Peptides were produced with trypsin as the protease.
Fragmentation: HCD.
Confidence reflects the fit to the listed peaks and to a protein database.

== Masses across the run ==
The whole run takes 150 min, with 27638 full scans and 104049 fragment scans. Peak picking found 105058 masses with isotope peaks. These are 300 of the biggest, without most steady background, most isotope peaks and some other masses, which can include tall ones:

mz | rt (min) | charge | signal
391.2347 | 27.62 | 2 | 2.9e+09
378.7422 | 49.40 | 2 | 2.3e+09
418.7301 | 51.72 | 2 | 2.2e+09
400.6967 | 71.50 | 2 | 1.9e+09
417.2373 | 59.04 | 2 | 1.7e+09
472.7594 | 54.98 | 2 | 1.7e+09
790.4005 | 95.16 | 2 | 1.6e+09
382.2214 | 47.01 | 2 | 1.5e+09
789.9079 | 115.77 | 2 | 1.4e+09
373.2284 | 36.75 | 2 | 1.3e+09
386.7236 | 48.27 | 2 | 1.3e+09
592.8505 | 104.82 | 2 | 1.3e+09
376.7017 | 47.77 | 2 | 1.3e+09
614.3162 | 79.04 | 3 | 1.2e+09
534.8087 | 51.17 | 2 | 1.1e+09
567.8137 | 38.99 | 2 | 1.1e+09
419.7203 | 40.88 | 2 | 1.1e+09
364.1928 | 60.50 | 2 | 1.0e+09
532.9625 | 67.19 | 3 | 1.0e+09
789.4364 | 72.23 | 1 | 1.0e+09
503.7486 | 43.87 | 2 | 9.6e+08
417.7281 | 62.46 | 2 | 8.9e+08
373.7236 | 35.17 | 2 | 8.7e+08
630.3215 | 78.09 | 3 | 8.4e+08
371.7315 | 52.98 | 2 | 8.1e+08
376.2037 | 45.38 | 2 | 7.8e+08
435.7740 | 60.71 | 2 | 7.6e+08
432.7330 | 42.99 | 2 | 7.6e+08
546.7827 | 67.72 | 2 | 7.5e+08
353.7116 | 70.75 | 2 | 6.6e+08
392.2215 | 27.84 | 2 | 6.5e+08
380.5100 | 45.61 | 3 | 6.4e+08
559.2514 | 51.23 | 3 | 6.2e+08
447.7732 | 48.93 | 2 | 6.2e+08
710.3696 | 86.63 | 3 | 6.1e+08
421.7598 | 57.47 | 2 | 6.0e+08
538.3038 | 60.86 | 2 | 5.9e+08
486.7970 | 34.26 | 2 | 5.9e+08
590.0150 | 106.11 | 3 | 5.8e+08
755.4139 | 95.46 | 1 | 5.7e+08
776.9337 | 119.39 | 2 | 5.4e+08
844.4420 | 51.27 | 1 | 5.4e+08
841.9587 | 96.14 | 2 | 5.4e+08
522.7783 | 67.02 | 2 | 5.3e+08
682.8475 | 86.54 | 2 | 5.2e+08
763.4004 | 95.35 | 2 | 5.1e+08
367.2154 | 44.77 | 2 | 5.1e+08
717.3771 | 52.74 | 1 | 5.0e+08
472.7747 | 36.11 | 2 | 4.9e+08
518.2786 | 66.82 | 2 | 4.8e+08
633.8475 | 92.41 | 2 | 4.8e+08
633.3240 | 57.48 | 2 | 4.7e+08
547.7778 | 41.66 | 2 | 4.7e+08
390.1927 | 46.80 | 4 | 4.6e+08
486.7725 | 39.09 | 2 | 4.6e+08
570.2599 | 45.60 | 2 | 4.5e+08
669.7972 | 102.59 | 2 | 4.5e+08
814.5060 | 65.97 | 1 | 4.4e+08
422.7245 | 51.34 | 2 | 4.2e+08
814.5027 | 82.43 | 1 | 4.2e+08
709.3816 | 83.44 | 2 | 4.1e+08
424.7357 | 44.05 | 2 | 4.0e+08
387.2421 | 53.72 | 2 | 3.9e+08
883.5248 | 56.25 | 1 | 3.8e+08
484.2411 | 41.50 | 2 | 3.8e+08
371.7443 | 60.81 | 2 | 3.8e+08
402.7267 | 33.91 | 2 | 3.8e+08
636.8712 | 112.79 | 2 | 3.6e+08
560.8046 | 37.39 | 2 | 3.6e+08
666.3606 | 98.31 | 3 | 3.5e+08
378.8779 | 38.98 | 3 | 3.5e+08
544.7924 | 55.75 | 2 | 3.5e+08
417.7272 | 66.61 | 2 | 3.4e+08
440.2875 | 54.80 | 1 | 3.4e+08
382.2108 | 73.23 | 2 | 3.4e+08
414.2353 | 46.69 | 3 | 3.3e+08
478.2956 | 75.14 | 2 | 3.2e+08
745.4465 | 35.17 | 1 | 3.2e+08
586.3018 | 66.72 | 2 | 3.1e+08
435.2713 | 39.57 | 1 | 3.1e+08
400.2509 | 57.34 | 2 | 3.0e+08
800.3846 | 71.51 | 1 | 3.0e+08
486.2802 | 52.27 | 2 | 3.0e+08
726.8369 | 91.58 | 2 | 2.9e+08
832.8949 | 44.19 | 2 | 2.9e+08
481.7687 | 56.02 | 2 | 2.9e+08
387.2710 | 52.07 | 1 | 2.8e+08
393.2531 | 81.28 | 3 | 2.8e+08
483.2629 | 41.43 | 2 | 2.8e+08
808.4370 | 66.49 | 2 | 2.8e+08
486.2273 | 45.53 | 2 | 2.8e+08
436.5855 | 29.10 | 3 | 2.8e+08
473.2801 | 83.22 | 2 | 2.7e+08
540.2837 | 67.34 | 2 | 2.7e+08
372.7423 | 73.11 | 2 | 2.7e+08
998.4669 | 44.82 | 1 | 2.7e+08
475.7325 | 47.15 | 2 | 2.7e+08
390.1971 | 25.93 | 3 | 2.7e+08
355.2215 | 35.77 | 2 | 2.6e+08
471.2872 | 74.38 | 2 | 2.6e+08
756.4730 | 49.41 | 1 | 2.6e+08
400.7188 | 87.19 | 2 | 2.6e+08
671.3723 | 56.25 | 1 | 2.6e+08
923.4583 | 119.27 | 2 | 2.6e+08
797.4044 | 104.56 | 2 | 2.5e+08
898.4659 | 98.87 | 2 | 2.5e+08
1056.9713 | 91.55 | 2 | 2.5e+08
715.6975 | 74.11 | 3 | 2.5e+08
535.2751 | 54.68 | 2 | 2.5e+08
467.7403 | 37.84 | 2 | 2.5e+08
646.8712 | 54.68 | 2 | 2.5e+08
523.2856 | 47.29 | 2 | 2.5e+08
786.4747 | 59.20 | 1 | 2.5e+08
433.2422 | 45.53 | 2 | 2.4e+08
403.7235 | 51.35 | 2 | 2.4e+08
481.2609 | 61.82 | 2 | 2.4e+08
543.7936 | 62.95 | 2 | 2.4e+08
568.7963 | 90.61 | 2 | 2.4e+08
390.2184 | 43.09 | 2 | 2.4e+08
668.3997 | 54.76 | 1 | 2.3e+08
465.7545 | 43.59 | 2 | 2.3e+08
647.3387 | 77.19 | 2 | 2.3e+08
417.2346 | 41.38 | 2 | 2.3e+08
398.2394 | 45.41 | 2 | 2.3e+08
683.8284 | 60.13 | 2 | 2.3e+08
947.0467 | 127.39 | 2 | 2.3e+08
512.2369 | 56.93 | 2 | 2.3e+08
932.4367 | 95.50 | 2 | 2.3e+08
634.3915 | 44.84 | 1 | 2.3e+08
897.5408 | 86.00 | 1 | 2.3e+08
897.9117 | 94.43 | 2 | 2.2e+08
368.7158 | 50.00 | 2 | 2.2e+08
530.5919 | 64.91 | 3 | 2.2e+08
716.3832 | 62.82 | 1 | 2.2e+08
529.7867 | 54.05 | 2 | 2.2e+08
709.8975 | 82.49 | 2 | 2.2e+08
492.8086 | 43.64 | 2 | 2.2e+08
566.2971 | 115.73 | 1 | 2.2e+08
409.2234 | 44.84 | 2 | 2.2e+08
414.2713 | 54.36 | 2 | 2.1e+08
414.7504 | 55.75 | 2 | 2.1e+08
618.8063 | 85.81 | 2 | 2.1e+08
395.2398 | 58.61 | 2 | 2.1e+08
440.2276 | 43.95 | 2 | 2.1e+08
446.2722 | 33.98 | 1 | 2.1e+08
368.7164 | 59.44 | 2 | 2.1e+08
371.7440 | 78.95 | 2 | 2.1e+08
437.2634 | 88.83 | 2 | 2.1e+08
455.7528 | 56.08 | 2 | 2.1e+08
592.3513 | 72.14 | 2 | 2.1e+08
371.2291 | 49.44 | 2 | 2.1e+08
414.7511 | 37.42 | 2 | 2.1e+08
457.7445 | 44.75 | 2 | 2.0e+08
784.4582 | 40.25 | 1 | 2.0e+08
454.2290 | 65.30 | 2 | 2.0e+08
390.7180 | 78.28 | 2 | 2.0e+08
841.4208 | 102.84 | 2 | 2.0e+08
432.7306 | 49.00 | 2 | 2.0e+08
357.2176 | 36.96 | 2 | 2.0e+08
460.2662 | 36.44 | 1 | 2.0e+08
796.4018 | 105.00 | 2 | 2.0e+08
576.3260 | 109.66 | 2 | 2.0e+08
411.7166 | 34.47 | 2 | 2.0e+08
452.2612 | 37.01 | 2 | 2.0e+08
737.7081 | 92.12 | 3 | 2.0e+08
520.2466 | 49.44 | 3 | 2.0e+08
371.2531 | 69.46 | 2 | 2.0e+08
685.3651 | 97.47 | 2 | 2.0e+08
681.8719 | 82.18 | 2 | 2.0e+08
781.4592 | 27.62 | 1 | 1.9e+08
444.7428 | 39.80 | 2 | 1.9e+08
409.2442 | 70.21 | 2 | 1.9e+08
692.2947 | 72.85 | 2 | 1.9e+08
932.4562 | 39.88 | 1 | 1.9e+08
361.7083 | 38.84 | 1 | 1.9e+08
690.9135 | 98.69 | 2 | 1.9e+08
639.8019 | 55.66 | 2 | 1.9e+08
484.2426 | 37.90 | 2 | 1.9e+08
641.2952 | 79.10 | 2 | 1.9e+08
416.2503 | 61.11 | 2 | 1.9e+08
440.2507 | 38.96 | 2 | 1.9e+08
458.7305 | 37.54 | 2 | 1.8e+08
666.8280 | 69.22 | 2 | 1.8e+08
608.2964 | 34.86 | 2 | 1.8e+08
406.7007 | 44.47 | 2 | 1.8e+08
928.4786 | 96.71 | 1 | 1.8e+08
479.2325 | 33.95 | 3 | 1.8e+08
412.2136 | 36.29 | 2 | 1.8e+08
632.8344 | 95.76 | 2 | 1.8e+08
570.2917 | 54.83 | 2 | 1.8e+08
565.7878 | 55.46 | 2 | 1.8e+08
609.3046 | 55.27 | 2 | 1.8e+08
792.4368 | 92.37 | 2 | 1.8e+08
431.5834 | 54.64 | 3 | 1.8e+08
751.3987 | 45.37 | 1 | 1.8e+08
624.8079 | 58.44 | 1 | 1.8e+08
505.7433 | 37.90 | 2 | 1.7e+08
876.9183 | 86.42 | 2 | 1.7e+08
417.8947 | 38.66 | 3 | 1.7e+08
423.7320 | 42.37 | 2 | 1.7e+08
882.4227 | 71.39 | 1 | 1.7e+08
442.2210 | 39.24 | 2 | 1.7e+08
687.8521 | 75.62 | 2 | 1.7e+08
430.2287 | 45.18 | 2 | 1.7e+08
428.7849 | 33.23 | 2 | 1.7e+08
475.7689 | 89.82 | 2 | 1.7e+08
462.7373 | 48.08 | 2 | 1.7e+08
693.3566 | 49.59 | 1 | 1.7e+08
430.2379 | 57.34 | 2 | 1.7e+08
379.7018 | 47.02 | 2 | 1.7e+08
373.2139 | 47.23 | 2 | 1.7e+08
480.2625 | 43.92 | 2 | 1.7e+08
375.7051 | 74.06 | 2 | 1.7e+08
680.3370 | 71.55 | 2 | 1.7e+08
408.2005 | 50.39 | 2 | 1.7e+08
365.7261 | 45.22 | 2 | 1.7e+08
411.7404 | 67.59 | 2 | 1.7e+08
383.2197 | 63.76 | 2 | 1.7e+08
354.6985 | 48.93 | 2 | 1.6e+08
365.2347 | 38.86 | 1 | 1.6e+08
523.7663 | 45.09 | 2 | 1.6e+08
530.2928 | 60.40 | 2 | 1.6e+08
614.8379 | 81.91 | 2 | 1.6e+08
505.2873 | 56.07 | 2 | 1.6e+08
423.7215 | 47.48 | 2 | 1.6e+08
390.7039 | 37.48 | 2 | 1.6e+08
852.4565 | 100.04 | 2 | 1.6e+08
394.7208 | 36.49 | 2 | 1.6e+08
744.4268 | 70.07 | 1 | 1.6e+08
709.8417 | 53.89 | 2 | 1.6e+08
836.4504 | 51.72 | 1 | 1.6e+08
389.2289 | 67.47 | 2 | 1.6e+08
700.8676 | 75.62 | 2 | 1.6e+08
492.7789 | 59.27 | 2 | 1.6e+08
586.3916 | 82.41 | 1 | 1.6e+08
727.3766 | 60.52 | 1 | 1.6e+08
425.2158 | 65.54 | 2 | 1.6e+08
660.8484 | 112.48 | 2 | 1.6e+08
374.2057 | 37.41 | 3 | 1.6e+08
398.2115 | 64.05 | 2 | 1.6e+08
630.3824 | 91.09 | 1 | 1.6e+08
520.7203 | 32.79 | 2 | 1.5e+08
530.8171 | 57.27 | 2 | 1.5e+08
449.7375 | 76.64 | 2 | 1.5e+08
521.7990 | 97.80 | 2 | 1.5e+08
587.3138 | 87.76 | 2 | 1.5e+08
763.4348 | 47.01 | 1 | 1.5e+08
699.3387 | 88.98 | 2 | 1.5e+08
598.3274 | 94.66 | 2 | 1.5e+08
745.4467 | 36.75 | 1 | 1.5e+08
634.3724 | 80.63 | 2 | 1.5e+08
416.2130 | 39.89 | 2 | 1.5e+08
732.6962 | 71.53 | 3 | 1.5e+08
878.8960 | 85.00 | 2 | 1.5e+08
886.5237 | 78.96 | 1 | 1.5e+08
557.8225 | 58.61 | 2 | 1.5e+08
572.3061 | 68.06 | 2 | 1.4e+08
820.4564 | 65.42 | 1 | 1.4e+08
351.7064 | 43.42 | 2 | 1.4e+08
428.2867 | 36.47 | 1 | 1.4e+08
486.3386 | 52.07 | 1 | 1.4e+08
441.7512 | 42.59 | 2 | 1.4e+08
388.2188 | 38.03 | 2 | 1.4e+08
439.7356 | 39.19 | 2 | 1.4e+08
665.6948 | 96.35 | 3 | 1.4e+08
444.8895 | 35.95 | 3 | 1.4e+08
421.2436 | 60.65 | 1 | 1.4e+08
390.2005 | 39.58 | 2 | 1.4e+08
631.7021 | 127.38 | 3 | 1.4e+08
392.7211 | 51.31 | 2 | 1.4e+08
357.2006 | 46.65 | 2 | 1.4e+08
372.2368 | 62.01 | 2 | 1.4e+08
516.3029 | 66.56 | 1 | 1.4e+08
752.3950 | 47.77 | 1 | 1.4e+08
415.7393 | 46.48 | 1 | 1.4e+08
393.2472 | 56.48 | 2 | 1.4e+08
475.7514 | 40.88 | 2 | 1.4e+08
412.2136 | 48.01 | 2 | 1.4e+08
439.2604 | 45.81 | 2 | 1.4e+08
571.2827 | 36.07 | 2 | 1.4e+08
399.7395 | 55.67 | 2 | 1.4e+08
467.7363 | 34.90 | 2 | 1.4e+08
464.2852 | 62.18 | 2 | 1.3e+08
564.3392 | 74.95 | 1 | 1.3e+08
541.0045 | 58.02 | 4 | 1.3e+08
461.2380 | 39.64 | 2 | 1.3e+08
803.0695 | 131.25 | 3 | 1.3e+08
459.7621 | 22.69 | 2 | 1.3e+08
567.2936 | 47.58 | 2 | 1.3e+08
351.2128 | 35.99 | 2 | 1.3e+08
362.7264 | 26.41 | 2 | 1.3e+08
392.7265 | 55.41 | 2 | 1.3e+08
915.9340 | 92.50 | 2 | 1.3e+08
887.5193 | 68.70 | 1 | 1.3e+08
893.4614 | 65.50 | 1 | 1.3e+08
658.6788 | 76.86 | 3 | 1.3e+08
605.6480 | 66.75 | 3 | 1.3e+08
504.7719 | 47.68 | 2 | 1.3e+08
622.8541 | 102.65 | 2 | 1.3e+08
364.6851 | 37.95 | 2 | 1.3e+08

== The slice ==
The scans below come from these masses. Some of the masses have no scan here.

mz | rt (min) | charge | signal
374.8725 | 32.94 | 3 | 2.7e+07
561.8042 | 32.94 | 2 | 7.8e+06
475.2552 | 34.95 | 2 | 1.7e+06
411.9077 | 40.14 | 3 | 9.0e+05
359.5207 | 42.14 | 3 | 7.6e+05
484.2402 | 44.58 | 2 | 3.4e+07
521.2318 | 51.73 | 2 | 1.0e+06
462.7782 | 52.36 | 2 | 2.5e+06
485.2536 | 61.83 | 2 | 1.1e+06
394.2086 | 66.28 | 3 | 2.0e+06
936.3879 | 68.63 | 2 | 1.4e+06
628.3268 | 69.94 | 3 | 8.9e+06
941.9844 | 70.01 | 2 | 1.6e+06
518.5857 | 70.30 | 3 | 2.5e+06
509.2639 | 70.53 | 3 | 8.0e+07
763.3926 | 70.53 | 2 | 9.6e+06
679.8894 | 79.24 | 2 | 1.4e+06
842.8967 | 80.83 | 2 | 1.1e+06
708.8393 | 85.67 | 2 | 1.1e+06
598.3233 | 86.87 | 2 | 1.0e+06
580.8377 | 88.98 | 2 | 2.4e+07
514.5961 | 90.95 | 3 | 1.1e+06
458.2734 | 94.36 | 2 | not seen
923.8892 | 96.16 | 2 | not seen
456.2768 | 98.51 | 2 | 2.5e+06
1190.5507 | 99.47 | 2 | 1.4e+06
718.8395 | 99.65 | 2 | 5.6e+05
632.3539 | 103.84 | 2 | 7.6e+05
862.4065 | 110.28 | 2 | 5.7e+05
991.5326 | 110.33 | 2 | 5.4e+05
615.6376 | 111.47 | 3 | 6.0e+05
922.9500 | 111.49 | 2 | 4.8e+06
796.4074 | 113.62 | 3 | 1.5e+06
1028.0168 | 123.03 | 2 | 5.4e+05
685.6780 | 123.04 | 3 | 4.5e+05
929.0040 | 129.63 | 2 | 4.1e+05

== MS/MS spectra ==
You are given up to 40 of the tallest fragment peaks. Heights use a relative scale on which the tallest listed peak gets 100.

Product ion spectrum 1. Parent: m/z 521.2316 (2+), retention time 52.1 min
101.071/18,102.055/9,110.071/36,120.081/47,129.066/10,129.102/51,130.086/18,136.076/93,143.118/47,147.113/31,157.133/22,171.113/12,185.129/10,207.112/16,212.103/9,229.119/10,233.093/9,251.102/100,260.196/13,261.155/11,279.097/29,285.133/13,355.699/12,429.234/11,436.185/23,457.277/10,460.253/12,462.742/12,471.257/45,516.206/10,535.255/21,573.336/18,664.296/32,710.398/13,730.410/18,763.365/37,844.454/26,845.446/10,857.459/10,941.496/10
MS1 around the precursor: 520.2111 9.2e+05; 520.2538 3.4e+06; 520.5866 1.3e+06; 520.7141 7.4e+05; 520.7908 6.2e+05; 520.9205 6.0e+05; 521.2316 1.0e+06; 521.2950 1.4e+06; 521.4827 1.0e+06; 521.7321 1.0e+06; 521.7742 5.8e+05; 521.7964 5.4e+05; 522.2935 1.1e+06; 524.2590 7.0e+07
Match: DYVEVC[+57.0215]EK - 0.90
Fragment ions: 102.055 [imm(E)], 129.102 [y1-H2O], 130.086 [y1-NH3], 136.076 [imm(Y)], 147.113 [y1], 229.119 [internal VE], 251.102 [a2], 279.097 [b2], 436.185 [y3], 535.255 [y4], 664.296 [y5], 763.365 [y6]

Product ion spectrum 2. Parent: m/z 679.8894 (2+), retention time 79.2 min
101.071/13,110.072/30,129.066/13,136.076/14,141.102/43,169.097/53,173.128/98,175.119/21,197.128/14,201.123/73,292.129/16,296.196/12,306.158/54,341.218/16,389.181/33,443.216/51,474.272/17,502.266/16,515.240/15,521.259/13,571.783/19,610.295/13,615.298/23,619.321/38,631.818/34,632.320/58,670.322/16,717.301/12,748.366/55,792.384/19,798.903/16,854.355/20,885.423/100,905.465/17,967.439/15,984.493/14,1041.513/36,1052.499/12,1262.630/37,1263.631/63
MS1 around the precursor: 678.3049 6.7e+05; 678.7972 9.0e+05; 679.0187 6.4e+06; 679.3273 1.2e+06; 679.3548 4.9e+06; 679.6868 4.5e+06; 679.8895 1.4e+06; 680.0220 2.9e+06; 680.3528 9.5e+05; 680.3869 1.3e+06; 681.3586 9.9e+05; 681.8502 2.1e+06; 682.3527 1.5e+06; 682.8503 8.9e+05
Match: LLNLLSQNNTTK - 0.60
Fragment ions: 101.071 [imm(Q)], 341.218 [b3], 792.384 [y7], 905.465 [y8]

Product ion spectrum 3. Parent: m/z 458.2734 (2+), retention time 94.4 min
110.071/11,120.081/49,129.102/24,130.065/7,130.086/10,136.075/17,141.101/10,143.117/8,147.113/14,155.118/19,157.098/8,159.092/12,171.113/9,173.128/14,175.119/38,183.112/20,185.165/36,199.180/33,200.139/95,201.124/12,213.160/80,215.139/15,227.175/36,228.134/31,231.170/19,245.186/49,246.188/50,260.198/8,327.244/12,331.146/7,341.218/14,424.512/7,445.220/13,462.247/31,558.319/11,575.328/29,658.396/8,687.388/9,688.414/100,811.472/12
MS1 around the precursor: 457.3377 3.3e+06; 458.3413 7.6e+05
Match: NILLPW[+3.9949]R - 0.85
Fragment ions: 159.092 [imm(W)], 175.119 [y1], 200.139 [a2], 228.134 [b2], 341.218 [b3], 445.220 [y3-NH3], 462.247 [y3], 575.328 [y4], 688.414 [y5]

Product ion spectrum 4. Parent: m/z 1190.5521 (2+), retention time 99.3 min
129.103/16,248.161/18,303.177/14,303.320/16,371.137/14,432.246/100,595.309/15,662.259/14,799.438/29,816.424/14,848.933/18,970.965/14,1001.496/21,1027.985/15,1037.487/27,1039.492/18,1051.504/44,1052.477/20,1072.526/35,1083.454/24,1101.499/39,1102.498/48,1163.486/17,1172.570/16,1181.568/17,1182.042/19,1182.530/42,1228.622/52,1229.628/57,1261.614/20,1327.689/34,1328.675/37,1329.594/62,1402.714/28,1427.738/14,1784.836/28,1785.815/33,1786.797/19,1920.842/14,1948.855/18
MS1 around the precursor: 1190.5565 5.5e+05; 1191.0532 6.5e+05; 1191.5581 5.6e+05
Match: [-17.0265]-QVDDEDRLEVFPANSSYPSTK - 0.90
Fragment ions: 129.103 [y1-H2O], 248.161 [y2], 432.246 [y4], 595.309 [y5], 1027.985 [y18^2+], 1051.504 [y10], 1083.454 [b9], 1182.042 [precursor-NH3^2+], 1182.530 [b10], 1329.594 [b11], 1948.855 [b17]

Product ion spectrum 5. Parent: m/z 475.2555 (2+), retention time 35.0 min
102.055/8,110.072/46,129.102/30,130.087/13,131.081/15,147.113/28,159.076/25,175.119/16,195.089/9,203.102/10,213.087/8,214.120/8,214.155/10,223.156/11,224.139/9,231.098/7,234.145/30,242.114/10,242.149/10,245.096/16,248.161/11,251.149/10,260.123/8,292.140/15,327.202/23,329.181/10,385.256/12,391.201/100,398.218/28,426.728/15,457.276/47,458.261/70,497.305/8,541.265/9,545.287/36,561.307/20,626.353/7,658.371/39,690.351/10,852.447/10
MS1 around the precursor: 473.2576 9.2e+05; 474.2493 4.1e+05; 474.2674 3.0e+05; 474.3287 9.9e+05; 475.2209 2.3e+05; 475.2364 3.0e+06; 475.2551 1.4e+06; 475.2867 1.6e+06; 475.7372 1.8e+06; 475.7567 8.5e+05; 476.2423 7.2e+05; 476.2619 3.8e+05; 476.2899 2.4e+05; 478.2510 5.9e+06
Match: PGHIC[+57.0215]PLR - 0.99
Fragment ions: 110.072 [imm(H)], 175.119 [y1], 292.140 [b3], 385.256 [y3], 398.218 [y6^2+], 426.728 [y7^2+], 545.287 [y4], 658.371 [y5], 852.447 [y7]

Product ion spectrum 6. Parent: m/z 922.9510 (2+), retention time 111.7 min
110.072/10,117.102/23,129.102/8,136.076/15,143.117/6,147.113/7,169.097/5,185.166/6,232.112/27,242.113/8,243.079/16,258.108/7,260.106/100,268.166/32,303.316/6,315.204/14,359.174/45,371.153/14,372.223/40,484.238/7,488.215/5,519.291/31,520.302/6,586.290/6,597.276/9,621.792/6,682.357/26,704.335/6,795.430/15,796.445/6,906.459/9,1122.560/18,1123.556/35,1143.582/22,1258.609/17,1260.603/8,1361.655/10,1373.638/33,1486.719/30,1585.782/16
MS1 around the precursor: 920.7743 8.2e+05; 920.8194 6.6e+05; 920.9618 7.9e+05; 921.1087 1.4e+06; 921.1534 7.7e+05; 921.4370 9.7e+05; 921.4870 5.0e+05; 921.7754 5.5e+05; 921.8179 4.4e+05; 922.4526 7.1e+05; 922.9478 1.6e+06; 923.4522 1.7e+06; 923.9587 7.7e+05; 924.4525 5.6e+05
Match: VC[+57.0215]VLDDGYQLYFGPAK - 0.99
Fragment ions: 129.102 [y1-H2O], 136.076 [imm(Y)], 147.113 [y1], 169.097 [internal PA], 232.112 [a2], 260.106 [b2], 315.204 [y3], 359.174 [b3], 372.223 [y4], 488.215 [internal C[+57.0215]VLD], 519.291 [y5], 682.357 [y6], 1143.582 [y10], 1258.609 [y11], 1373.638 [y12], 1486.719 [y13], 1585.782 [y14]

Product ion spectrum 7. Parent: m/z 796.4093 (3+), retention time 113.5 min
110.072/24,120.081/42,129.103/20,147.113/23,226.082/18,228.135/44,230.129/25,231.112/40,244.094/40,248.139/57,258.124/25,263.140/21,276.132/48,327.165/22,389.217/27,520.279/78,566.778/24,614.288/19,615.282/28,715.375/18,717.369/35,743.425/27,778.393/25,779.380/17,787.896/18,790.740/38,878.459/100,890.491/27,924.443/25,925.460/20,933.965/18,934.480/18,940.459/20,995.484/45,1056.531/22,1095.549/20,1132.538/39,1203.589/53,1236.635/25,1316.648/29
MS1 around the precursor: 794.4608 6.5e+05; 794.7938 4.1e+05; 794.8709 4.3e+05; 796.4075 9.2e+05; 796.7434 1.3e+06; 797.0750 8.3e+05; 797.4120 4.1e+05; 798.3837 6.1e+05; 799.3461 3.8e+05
Match: QFINEPSAALLAHAEQFPFEK - 0.99
Fragment ions: 110.072 [imm(H)], 120.081 [imm(F)], 129.103 [y1-H2O], 147.113 [y1], 226.082 [internal NE-H2O], 228.135 [internal IN], 244.094 [internal NE], 248.139 [a2], 258.124 [b2-H2O], 276.132 [b2], 327.165 [internal PSAA], 389.217 [b3], 520.279 [y4], 566.778 [y9^2+], 614.288 [b5-H2O], 615.282 [b5-NH3], 715.375 [y12^2+], 787.896 [b15-H2O^2+], 790.740 [precursor-NH3^3+], 878.459 [y16^2+], 924.443 [y7], 925.460 [b17-H2O^2+], 933.965 [y17-H2O^2+], 934.480 [b17^2+], 940.459 [b9-H2O], 995.484 [y8], 1056.531 [b19^2+], 1132.538 [y9], 1203.589 [y10], 1316.648 [y11]

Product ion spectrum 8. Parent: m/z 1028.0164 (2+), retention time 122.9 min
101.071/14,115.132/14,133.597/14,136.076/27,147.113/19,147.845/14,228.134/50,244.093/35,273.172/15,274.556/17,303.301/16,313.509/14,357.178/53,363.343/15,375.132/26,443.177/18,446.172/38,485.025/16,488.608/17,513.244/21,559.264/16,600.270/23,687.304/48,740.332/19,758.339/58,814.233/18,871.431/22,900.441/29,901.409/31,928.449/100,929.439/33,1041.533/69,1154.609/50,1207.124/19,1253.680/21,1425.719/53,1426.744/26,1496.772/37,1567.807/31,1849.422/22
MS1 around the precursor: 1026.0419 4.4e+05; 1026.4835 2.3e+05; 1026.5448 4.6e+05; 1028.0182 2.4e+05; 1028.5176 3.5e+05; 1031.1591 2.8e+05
Match: INEMAAGDVLLGLASSGVHSN - 0.99
Fragment ions: 228.134 [b2], 244.093 [internal NE], 357.178 [b3], 375.132 [internal NEM], 446.172 [internal NEMA], 513.244 [y5], 559.264 [b5], 600.270 [y6], 687.304 [b7], 740.332 [y8-H2O], 758.339 [y8], 871.431 [y9], 901.409 [b9], 928.449 [y10], 1041.533 [y11], 1154.609 [y12], 1253.680 [y13], 1425.719 [y15], 1496.772 [y16], 1567.807 [y17]

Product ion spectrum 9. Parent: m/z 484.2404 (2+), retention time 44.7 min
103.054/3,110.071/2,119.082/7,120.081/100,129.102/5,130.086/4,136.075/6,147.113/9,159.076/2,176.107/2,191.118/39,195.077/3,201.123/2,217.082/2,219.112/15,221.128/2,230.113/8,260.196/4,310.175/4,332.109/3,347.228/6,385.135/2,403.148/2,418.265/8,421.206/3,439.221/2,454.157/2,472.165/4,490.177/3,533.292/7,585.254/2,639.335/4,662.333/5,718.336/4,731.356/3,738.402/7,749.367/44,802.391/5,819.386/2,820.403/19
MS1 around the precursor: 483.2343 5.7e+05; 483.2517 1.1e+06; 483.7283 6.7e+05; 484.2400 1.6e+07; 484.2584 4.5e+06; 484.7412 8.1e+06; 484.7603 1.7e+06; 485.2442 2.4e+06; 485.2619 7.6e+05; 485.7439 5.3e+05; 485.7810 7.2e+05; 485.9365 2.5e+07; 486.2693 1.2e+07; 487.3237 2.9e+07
Match: FASEDASIK - 0.99
Fragment ions: 120.081 [imm(F)], 129.102 [y1-H2O], 130.086 [y1-NH3], 147.113 [y1], 159.076 [internal AS], 191.118 [a2], 201.123 [y4-NH3^2+], 217.082 [internal SE], 219.112 [b2], 260.196 [y2], 332.109 [internal SED], 347.228 [y3], 403.148 [internal ASED], 418.265 [y4], 533.292 [y5], 662.333 [y6], 731.356 [y7-H2O], 749.367 [y7], 802.391 [y8-H2O], 820.403 [y8]

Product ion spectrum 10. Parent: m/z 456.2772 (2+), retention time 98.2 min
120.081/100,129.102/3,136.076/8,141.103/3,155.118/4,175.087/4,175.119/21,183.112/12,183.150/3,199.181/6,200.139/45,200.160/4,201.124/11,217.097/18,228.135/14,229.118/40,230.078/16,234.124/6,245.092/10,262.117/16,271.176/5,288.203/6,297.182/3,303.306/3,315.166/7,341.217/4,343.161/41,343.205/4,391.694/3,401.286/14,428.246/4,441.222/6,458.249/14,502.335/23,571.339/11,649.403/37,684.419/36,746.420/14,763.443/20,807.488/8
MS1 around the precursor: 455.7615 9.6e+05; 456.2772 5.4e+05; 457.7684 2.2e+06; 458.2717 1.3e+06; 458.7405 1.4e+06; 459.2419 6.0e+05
Compared with scan 3, the neutral mass is about 3.99 Da lighter. Recurring here: that scan's b2, b3 and y1. Moved by the same mass: that scan's y3 to 458.249, y4 to 571.339, y5 to 684.419.
Match: NILLPWR - 0.90
Fragment ions: 175.119 [y1], 200.139 [a2], 228.135 [b2], 341.217 [b3], 441.222 [y3-NH3], 458.249 [y3], 571.339 [y4], 684.419 [y5]
Apparently also in the isolation window: FNFTLLR (2+), giving 262.117 [b2], 288.203 [y2], 401.286 [y3], 502.335 [y4], 649.403 [y5], 763.443 [y6]

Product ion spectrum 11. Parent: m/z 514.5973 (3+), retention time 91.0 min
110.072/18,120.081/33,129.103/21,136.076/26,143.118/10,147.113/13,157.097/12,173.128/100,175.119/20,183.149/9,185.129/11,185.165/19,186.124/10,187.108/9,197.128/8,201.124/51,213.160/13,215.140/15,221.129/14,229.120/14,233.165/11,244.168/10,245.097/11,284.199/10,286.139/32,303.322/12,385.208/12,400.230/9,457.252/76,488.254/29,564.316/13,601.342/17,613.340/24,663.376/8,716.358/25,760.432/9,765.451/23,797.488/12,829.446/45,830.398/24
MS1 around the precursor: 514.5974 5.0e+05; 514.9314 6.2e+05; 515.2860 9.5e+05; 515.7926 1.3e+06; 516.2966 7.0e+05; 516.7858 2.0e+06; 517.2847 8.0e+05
Match: GDLVLDVGC[+57.0215]GVGGPAR - 0.90
Fragment ions: 175.119 [y1], 286.139 [b3], 385.208 [b4], 400.230 [y4], 457.252 [y5], 613.340 [y7], 830.398 [y9]

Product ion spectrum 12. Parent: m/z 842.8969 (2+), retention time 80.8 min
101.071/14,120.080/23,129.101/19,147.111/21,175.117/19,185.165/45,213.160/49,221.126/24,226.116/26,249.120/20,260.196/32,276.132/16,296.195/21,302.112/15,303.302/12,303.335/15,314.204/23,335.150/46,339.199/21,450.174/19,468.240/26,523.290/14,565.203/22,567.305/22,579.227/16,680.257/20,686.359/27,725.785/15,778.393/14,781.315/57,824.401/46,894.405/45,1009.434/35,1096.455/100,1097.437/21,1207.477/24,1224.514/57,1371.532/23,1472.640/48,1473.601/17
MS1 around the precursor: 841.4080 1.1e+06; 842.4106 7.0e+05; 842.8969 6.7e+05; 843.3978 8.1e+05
Match: VITFQSDITTEDC[+57.0215]R - 0.99
Fragment ions: 101.071 [imm(Q)], 120.080 [imm(F)], 175.117 [y1], 185.165 [a2], 213.160 [b2], 276.132 [internal FQ], 296.195 [b3-H2O], 314.204 [b3], 335.150 [y2], 450.174 [y3], 579.227 [y4], 680.257 [y5], 781.315 [y6], 894.405 [y7], 1009.434 [y8], 1096.455 [y9], 1207.477 [y10-NH3], 1224.514 [y10], 1472.640 [y12]

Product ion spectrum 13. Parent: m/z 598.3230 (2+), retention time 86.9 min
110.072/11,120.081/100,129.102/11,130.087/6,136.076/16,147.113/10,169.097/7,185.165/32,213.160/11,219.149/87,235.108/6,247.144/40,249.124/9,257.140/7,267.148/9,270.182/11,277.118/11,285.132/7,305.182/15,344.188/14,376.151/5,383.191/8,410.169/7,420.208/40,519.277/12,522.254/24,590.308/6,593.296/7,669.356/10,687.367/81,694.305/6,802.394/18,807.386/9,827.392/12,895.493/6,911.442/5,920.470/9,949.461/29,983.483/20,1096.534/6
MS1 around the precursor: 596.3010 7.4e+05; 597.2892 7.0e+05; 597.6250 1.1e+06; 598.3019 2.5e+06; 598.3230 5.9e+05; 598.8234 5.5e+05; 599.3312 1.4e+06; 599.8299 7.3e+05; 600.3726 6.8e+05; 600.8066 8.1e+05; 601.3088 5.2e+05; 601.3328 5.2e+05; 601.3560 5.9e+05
Match: VIGVSFAPYDK - 0.99
Fragment ions: 120.081 [imm(F)], 129.102 [y1-H2O], 130.087 [y1-NH3], 136.076 [imm(Y)], 147.113 [y1], 185.165 [a2], 213.160 [b2], 270.182 [b3], 376.151 [internal PYD], 522.254 [y4], 593.296 [y5], 827.392 [y7], 983.483 [y9]

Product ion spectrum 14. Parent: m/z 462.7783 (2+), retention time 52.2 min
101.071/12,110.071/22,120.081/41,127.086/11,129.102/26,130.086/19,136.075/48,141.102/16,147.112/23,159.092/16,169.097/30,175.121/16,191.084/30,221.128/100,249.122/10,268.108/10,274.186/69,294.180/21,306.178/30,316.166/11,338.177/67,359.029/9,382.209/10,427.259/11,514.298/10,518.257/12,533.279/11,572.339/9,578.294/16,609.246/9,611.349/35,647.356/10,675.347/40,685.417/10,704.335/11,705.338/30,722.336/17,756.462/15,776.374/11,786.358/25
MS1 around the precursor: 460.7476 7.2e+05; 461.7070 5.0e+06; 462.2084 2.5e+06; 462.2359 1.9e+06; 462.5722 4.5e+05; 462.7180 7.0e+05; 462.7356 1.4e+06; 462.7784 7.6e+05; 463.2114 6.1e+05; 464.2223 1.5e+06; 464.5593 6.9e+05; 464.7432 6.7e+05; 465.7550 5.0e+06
Match: APAIINTPK - 0.99
Fragment ions: 129.102 [y1-H2O], 130.086 [y1-NH3], 141.102 [a2], 147.112 [y1], 169.097 [b2], 221.128 [y4-H2O^2+], 427.259 [y8^2+], 572.339 [y5], 685.417 [y6], 756.462 [y7]

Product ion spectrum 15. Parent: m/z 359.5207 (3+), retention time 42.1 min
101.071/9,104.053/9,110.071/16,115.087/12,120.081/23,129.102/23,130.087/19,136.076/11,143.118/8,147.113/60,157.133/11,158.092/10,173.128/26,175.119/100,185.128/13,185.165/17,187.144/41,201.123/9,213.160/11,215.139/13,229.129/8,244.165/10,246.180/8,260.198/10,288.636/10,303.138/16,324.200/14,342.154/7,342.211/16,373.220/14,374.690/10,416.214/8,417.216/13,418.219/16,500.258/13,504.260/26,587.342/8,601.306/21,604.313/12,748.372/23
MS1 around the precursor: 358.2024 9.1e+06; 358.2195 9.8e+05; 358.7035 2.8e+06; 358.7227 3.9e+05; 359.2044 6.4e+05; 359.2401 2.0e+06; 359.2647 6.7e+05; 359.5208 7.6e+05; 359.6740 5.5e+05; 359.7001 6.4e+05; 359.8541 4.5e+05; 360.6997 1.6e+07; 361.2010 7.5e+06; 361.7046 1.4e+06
Match: AGSIFTSHTR - 0.80
Fragment ions: 101.071 [a2], 110.071 [imm(H)], 120.081 [imm(F)], 158.092 [y1-NH3], 175.119 [y1], 374.690 [y6^2+], 500.258 [y4], 601.306 [y5], 748.372 [y6]

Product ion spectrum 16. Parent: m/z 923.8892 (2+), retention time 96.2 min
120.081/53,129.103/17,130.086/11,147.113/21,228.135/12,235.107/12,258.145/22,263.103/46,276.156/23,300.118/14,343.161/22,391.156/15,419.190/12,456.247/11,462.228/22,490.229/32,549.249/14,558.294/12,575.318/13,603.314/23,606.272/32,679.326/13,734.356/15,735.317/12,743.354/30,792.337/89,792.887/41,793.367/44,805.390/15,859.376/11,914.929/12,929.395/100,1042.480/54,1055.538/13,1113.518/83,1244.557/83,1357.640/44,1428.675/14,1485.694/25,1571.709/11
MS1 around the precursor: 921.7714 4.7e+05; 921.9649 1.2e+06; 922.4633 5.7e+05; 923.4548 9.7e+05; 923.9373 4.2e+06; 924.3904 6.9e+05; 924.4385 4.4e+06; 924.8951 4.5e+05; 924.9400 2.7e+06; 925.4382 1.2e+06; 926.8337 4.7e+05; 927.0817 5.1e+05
Match: GSFPSDYYAFYNQC[+57.0215]K - 0.60
Fragment ions: 120.081 [imm(F)], 129.103 [y1-H2O], 130.086 [y1-NH3], 147.113 [y1], 549.249 [y4], 859.376 [y6]

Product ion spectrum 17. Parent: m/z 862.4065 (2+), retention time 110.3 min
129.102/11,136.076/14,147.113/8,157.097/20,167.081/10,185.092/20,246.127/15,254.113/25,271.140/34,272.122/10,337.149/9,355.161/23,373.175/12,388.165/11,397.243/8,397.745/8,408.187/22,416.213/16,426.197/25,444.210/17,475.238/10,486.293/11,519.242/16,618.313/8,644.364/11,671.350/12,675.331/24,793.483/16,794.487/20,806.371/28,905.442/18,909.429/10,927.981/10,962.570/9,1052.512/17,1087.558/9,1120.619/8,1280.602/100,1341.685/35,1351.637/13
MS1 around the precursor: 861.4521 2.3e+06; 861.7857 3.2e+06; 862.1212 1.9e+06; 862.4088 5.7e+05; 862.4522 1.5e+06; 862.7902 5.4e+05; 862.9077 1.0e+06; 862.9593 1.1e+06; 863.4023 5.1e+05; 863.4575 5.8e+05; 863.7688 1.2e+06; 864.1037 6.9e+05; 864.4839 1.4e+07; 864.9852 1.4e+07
Match: PSSTAPMFVMGVNEEK - 0.99
Fragment ions: 129.102 [y1-H2O], 147.113 [y1], 157.097 [a2], 167.081 [b2-H2O], 185.092 [b2], 254.113 [b3-H2O], 271.140 [internal GVN], 272.122 [b3], 355.161 [b4-H2O], 373.175 [b4], 416.213 [a5], 426.197 [b5-H2O], 444.210 [b5], 475.238 [internal PMFV], 519.242 [y4], 618.313 [y5], 675.331 [y6], 806.371 [y7], 905.442 [y8], 1052.512 [y9], 1280.602 [y11], 1351.637 [y12]

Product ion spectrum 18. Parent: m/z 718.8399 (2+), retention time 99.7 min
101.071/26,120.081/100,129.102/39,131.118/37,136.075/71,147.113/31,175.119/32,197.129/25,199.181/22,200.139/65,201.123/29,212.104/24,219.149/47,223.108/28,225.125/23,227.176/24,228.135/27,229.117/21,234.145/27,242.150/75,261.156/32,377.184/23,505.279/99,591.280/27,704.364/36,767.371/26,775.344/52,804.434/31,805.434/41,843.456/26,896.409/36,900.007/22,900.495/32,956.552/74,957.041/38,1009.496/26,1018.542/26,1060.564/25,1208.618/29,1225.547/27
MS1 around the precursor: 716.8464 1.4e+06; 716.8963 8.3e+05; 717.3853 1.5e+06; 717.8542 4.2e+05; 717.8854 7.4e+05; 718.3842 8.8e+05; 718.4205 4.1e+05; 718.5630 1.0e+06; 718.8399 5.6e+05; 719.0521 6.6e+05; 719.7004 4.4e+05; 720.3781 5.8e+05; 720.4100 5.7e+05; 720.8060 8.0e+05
Match: NPSELEFDPFNK - 0.99
Fragment ions: 120.081 [imm(F)], 129.102 [y1-H2O], 147.113 [y1], 212.104 [b2], 261.156 [y2], 505.279 [y4], 767.371 [y6], 896.409 [y7], 1009.496 [y8]

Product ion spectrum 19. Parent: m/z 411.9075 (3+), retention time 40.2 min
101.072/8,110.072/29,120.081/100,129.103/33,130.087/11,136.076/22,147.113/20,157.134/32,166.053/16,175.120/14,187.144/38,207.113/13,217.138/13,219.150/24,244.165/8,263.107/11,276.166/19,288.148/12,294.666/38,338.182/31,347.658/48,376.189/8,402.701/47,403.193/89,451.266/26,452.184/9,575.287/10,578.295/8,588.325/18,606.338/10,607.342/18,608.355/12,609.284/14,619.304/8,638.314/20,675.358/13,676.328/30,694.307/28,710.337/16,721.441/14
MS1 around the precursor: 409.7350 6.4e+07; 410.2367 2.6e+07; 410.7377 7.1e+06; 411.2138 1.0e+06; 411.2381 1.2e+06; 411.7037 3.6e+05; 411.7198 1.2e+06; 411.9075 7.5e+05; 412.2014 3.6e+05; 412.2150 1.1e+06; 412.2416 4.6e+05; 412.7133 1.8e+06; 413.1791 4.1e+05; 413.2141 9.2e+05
Match: IDNGILAHKPR - 0.70 or LRRSNYVTPK - 0.15
More than one sequence is compatible with the scan.
Fragment ions (top candidate): 110.072 [imm(H)], 175.120 [y1], 608.355 [y5], 721.441 [y6]

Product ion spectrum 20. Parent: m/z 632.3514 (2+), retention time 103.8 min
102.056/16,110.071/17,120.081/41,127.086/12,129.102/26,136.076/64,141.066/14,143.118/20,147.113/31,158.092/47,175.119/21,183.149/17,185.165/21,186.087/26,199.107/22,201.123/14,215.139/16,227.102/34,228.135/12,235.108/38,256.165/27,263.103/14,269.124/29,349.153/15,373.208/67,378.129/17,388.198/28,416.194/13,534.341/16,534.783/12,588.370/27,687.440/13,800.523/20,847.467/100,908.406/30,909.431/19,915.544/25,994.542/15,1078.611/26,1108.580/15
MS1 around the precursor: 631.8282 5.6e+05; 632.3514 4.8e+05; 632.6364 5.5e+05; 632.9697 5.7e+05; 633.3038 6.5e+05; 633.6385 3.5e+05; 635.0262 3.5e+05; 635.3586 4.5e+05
Match: NAYDLVLNITK - 0.99
Fragment ions: 129.102 [y1-H2O], 136.076 [imm(Y)], 147.113 [y1], 158.092 [a2], 186.087 [b2], 349.153 [b3], 588.370 [y5], 687.440 [y6], 800.523 [y7], 915.544 [y8], 1078.611 [y9]

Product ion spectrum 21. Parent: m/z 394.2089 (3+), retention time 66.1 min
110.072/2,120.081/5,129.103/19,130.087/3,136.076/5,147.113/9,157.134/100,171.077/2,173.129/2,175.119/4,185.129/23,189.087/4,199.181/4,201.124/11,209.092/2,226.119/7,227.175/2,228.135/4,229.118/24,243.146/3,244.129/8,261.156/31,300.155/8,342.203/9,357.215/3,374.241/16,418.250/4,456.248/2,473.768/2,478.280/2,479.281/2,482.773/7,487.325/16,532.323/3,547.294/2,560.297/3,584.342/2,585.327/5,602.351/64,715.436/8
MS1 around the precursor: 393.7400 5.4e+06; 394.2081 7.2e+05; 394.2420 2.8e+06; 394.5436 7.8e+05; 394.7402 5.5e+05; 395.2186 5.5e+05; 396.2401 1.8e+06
Match: SEEFRPFIR - 0.90
Fragment ions: 120.081 [imm(F)], 175.119 [y1], 189.087 [a2], 418.250 [y6^2+], 473.768 [y7-H2O^2+], 482.773 [y7^2+], 532.323 [y4], 547.294 [y8^2+]

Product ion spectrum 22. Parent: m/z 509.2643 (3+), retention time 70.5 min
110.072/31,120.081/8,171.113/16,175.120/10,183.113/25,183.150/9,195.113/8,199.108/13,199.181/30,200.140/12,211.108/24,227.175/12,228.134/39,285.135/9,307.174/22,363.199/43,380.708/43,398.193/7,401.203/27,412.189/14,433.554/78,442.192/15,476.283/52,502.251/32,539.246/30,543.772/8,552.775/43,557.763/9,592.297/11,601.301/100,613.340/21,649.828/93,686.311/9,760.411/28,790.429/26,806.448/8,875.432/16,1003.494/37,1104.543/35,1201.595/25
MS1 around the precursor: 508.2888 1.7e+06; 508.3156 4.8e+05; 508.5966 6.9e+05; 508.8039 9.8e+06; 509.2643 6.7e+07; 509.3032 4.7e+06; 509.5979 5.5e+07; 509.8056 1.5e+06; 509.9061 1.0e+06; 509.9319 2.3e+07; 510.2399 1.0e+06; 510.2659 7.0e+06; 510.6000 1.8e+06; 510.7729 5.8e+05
Match: INPPTGADFHITSR - 0.99
Fragment ions: 110.072 [imm(H)], 120.081 [imm(F)], 171.113 [internal PT-CO], 175.120 [y1], 195.113 [internal PP], 199.108 [internal PT], 200.140 [a2], 211.108 [b2-NH3], 228.134 [b2], 285.135 [internal FH], 307.174 [y5^2+], 363.199 [y3], 380.708 [y6^2+], 401.203 [y11^3+], 433.554 [y12^3+], 442.192 [internal PTGAD], 476.283 [y4], 502.251 [y9^2+], 539.246 [internal PPTGAD], 543.772 [y10-H2O^2+], 552.775 [y10^2+], 592.297 [y11-H2O^2+], 601.301 [y11^2+], 613.340 [y5], 649.828 [y12^2+], 760.411 [y6], 875.432 [y7], 1003.494 [y9], 1104.543 [y10], 1201.595 [y11]

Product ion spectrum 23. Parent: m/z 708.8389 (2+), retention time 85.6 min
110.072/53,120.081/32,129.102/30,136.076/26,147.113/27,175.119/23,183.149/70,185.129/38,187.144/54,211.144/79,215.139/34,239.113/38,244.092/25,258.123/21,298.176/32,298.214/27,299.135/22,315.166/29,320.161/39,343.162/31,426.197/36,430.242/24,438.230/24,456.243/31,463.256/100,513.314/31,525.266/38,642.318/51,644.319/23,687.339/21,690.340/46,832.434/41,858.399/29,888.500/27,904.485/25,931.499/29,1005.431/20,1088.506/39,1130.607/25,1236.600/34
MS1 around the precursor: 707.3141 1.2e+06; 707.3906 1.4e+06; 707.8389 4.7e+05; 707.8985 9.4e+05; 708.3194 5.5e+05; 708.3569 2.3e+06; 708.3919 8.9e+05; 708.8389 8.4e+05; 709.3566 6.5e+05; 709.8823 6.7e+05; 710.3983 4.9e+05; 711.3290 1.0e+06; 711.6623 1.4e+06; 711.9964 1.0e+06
Match: unidentified

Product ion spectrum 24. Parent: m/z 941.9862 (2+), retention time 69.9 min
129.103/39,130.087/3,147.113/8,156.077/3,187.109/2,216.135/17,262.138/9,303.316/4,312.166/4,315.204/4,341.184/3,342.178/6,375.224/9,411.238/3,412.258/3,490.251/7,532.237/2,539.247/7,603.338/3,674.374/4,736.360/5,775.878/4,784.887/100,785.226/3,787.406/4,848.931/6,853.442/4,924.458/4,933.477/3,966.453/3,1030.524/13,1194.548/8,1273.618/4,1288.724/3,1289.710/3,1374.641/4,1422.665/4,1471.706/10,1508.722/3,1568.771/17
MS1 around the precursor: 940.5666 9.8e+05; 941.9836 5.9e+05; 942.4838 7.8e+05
Match: VSKPPTNEPQMALDLDK - 0.99
Fragment ions: 129.103 [y1-H2O], 130.087 [y1-NH3], 147.113 [y1], 187.109 [b2], 216.135 [internal SK], 262.138 [y2], 315.204 [b3], 375.224 [y3], 412.258 [b4], 490.251 [y4], 539.247 [internal PPTNE], 603.338 [y5], 674.374 [y6], 736.360 [y13^2+], 775.878 [y14-H2O^2+], 784.887 [y14^2+], 787.406 [y7-H2O], 848.931 [y15^2+], 853.442 [b8], 933.477 [y8], 1030.524 [y9], 1273.618 [y11], 1374.641 [y12], 1471.706 [y13], 1508.722 [b14], 1568.771 [y14]

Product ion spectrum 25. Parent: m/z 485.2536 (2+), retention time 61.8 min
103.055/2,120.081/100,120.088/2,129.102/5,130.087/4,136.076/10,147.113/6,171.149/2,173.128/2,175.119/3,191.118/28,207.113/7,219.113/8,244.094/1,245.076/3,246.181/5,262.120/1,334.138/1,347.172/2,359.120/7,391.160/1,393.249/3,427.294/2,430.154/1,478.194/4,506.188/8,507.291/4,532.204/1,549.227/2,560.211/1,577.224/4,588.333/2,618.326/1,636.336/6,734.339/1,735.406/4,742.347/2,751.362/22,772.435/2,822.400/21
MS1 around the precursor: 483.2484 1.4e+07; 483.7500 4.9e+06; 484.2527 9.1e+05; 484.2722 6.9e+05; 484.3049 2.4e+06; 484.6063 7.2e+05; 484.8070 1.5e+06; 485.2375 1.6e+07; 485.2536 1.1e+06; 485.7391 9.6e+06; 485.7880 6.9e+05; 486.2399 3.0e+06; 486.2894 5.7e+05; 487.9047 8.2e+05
Match: AYFAQIEK - 0.90
Fragment ions: 120.081 [imm(F)], 129.102 [y1-H2O], 130.087 [y1-NH3], 136.076 [imm(Y)], 147.113 [y1], 191.118 [internal FA-CO], 207.113 [a2], 219.113 [internal FA], 347.172 [internal FAQ], 588.333 [y5], 735.406 [y6]

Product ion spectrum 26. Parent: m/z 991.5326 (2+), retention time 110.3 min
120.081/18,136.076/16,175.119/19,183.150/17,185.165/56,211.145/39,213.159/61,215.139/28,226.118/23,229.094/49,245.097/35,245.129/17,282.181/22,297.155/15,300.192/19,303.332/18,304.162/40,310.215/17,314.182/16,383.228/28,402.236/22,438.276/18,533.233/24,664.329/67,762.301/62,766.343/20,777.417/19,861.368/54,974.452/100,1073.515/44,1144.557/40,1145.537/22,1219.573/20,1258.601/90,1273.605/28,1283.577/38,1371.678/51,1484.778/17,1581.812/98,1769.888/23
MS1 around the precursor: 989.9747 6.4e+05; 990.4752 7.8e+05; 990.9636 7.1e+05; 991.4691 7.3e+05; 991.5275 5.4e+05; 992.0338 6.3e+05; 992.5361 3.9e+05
Match: VISTPIINAVLVNDNDER - 0.99
Fragment ions: 175.119 [y1], 183.150 [internal PI-CO], 185.165 [a2], 211.145 [internal PI], 213.159 [b2], 282.181 [b3-H2O], 300.192 [b3], 304.162 [y2], 383.228 [b4-H2O], 533.233 [y4], 762.301 [y6], 861.368 [y7], 974.452 [y8], 1073.515 [y9], 1144.557 [y10], 1258.601 [y11], 1371.678 [y12], 1484.778 [y13], 1581.812 [y14], 1769.888 [y16]

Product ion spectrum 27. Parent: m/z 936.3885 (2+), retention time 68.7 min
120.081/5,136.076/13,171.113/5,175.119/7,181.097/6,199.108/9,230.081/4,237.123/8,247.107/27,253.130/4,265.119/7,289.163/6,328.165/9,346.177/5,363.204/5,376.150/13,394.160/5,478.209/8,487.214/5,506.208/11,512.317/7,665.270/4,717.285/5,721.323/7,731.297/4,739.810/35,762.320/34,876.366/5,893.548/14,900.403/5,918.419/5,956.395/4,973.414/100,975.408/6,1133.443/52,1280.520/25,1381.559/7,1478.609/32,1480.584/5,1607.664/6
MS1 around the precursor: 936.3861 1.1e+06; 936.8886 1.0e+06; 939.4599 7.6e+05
Match: YTEPTFC[+57.0215]PNPSC[+57.0215]ENR - 0.99
Fragment ions: 120.081 [imm(F)], 136.076 [imm(Y)], 171.113 [internal PT-CO], 175.119 [y1], 181.097 [internal PT-H2O], 199.108 [internal PT], 237.123 [a2], 247.107 [b2-H2O], 265.119 [b2], 289.163 [y2], 328.165 [internal PTF-H2O], 346.177 [internal PTF], 376.150 [b3-H2O], 394.160 [b3], 478.209 [y8-H2O^2+], 487.214 [y8^2+], 506.208 [internal PTFC[+57.0215]], 665.270 [y5], 721.323 [b6-H2O], 731.297 [y12-NH3^2+], 739.810 [y12^2+], 762.320 [y6], 876.366 [y7], 956.395 [y8-NH3], 973.414 [y8], 1133.443 [y9], 1280.520 [y10], 1381.559 [y11], 1478.609 [y12], 1607.664 [y13]

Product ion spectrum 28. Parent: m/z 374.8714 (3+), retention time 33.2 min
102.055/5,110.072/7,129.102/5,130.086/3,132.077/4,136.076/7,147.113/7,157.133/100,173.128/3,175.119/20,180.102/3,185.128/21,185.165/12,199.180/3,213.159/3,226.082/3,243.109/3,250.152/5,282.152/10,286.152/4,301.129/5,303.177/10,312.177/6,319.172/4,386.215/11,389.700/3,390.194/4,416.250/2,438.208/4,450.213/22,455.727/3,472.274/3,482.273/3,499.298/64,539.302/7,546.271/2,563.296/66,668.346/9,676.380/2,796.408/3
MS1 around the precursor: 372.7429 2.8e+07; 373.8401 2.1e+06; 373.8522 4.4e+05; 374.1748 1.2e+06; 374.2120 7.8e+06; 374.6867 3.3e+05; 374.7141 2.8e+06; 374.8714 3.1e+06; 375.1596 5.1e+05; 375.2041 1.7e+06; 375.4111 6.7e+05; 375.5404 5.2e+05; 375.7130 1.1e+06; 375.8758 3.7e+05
Match: VLNQENIHR - 0.99
Fragment ions: 102.055 [imm(E)], 110.072 [imm(H)], 175.119 [y1], 185.165 [a2], 213.159 [b2], 312.177 [y2], 389.700 [y6-H2O^2+], 390.194 [y6-NH3^2+], 455.727 [y7^2+], 539.302 [y4], 668.346 [y5], 796.408 [y6]

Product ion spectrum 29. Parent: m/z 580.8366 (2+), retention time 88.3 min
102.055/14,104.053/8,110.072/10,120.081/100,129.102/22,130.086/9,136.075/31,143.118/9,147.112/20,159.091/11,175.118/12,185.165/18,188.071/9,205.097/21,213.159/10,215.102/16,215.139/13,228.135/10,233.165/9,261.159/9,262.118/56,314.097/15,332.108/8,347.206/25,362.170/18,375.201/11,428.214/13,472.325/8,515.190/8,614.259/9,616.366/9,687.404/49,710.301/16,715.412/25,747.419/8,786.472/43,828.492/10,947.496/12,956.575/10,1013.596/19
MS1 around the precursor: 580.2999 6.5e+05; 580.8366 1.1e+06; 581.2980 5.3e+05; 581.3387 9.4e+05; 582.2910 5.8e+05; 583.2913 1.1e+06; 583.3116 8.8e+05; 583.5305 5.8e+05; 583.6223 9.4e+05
Match: FGGLVAQEVLK - 0.99
Fragment ions: 102.055 [imm(E)], 120.081 [imm(F)], 129.102 [y1-H2O], 130.086 [y1-NH3], 147.112 [y1], 185.165 [internal LV-CO], 205.097 [b2], 213.159 [internal LV], 228.135 [internal GGL], 262.118 [b3], 347.206 [a4], 375.201 [b4], 428.214 [internal VAQE], 616.366 [y5], 687.404 [y6], 786.472 [y7], 956.575 [y9], 1013.596 [y10]

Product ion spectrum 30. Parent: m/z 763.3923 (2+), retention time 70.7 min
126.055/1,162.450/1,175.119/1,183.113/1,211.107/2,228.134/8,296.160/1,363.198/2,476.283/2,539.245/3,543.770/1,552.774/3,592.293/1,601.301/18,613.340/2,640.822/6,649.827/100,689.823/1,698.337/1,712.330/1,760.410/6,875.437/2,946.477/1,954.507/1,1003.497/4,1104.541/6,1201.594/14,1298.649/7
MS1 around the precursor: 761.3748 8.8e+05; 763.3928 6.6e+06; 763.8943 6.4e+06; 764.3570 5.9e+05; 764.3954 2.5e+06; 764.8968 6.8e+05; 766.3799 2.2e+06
The same neutral mass as scan 22, in a different charge state and at about the same time. Recurring here: scan 22's y6, y7, y9, y10, y10^2+, y11, y11^2+ and y12^2+.
Match: INPPTGADFHITSR - 0.99
Fragment ions: 175.119 [y1], 211.107 [b2-NH3], 228.134 [b2], 296.160 [internal PPT], 363.198 [y3], 476.283 [y4], 539.245 [internal PPTGAD], 543.770 [y10-H2O^2+], 552.774 [y10^2+], 592.293 [y11-H2O^2+], 601.301 [y11^2+], 613.340 [y5], 640.822 [y12-H2O^2+], 649.827 [y12^2+], 698.337 [y13-NH3^2+], 760.410 [y6], 875.437 [y7], 946.477 [y8], 1003.497 [y9], 1104.541 [y10], 1201.594 [y11], 1298.649 [y12]

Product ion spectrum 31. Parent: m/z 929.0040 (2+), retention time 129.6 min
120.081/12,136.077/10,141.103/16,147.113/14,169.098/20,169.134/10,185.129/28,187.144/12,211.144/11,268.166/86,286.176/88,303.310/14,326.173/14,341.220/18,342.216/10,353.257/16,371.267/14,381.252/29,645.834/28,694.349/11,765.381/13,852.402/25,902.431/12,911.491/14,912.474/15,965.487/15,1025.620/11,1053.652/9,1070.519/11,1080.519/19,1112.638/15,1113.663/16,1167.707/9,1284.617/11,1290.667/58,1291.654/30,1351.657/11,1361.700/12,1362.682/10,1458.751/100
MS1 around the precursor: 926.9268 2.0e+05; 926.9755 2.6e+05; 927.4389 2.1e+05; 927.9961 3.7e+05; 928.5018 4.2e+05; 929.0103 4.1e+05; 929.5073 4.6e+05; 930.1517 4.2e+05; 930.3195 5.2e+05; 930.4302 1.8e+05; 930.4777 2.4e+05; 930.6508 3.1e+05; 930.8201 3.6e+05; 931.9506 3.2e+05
Match: LATLPAPLDLSAW[+3.9949]DIEK - 0.85
Fragment ions: 141.103 [internal PA-CO], 147.113 [y1], 169.098 [internal PA], 185.129 [b2], 211.144 [internal LP], 268.166 [b3-H2O], 286.176 [b3], 326.173 [internal PLD], 381.252 [b4-H2O], 645.834 [y11^2+], 694.349 [y5], 765.381 [y6], 852.402 [y7], 965.487 [y8], 1080.519 [y9], 1290.667 [y11], 1361.700 [y12], 1458.751 [y13]

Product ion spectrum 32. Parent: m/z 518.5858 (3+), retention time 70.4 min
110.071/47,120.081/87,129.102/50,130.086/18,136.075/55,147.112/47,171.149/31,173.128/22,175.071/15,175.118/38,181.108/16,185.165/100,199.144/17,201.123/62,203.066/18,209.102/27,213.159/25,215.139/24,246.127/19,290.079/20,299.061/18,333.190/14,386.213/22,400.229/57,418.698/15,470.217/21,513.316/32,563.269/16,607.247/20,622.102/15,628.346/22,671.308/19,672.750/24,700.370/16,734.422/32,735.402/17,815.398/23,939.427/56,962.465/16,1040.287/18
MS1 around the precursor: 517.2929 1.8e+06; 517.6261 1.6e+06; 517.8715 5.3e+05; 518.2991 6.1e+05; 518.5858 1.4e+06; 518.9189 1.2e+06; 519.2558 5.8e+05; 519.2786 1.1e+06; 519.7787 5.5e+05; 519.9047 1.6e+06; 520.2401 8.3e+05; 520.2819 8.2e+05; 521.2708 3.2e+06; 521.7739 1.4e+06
Match: VLEC[+57.0215]LPAEGHDWK - 0.90
Fragment ions: 110.071 [imm(H)], 129.102 [y1-H2O], 130.086 [y1-NH3], 147.112 [y1], 185.165 [a2], 213.159 [b2], 333.190 [y2], 470.217 [y8^2+], 607.247 [internal PAEGHD], 939.427 [y8]

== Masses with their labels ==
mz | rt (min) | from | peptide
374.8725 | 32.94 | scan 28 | VLNQENIHR
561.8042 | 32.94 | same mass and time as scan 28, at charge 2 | VLNQENIHR
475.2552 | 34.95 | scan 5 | PGHIC[+57.0215]PLR
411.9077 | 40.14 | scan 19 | IDNGILAHKPR (uncertain)
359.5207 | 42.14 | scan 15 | AGSIFTSHTR (uncertain)
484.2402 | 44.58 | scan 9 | FASEDASIK
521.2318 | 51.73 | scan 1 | DYVEVC[+57.0215]EK
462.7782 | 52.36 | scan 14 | APAIINTPK
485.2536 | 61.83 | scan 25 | AYFAQIEK
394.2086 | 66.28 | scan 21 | SEEFRPFIR
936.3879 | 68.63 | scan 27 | YTEPTFC[+57.0215]PNPSC[+57.0215]ENR
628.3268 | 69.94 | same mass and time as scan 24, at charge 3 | VSKPPTNEPQMALDLDK
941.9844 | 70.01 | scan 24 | VSKPPTNEPQMALDLDK
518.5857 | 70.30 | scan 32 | VLEC[+57.0215]LPAEGHDWK
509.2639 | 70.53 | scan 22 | INPPTGADFHITSR
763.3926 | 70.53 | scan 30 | INPPTGADFHITSR
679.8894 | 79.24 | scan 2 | LLNLLSQNNTTK (uncertain)
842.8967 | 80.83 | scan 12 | VITFQSDITTEDC[+57.0215]R
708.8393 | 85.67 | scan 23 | unknown
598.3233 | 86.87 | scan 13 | VIGVSFAPYDK
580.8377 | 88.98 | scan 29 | FGGLVAQEVLK
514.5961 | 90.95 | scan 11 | GDLVLDVGC[+57.0215]GVGGPAR
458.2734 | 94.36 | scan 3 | NILLPW[+3.9949]R
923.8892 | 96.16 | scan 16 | GSFPSDYYAFYNQC[+57.0215]K (uncertain)
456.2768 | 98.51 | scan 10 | NILLPWR
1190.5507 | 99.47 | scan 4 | [-17.0265]-QVDDEDRLEVFPANSSYPSTK
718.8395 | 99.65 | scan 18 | NPSELEFDPFNK
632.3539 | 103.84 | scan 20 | NAYDLVLNITK
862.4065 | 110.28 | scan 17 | PSSTAPMFVMGVNEEK
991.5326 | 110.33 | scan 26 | VISTPIINAVLVNDNDER
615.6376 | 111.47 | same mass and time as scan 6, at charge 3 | VC[+57.0215]VLDDGYQLYFGPAK
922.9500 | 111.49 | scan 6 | VC[+57.0215]VLDDGYQLYFGPAK
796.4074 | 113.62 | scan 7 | QFINEPSAALLAHAEQFPFEK
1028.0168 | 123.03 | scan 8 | INEMAAGDVLLGLASSGVHSN
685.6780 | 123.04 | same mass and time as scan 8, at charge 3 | INEMAAGDVLLGLASSGVHSN
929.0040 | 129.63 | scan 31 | LATLPAPLDLSAW[+3.9949]DIEK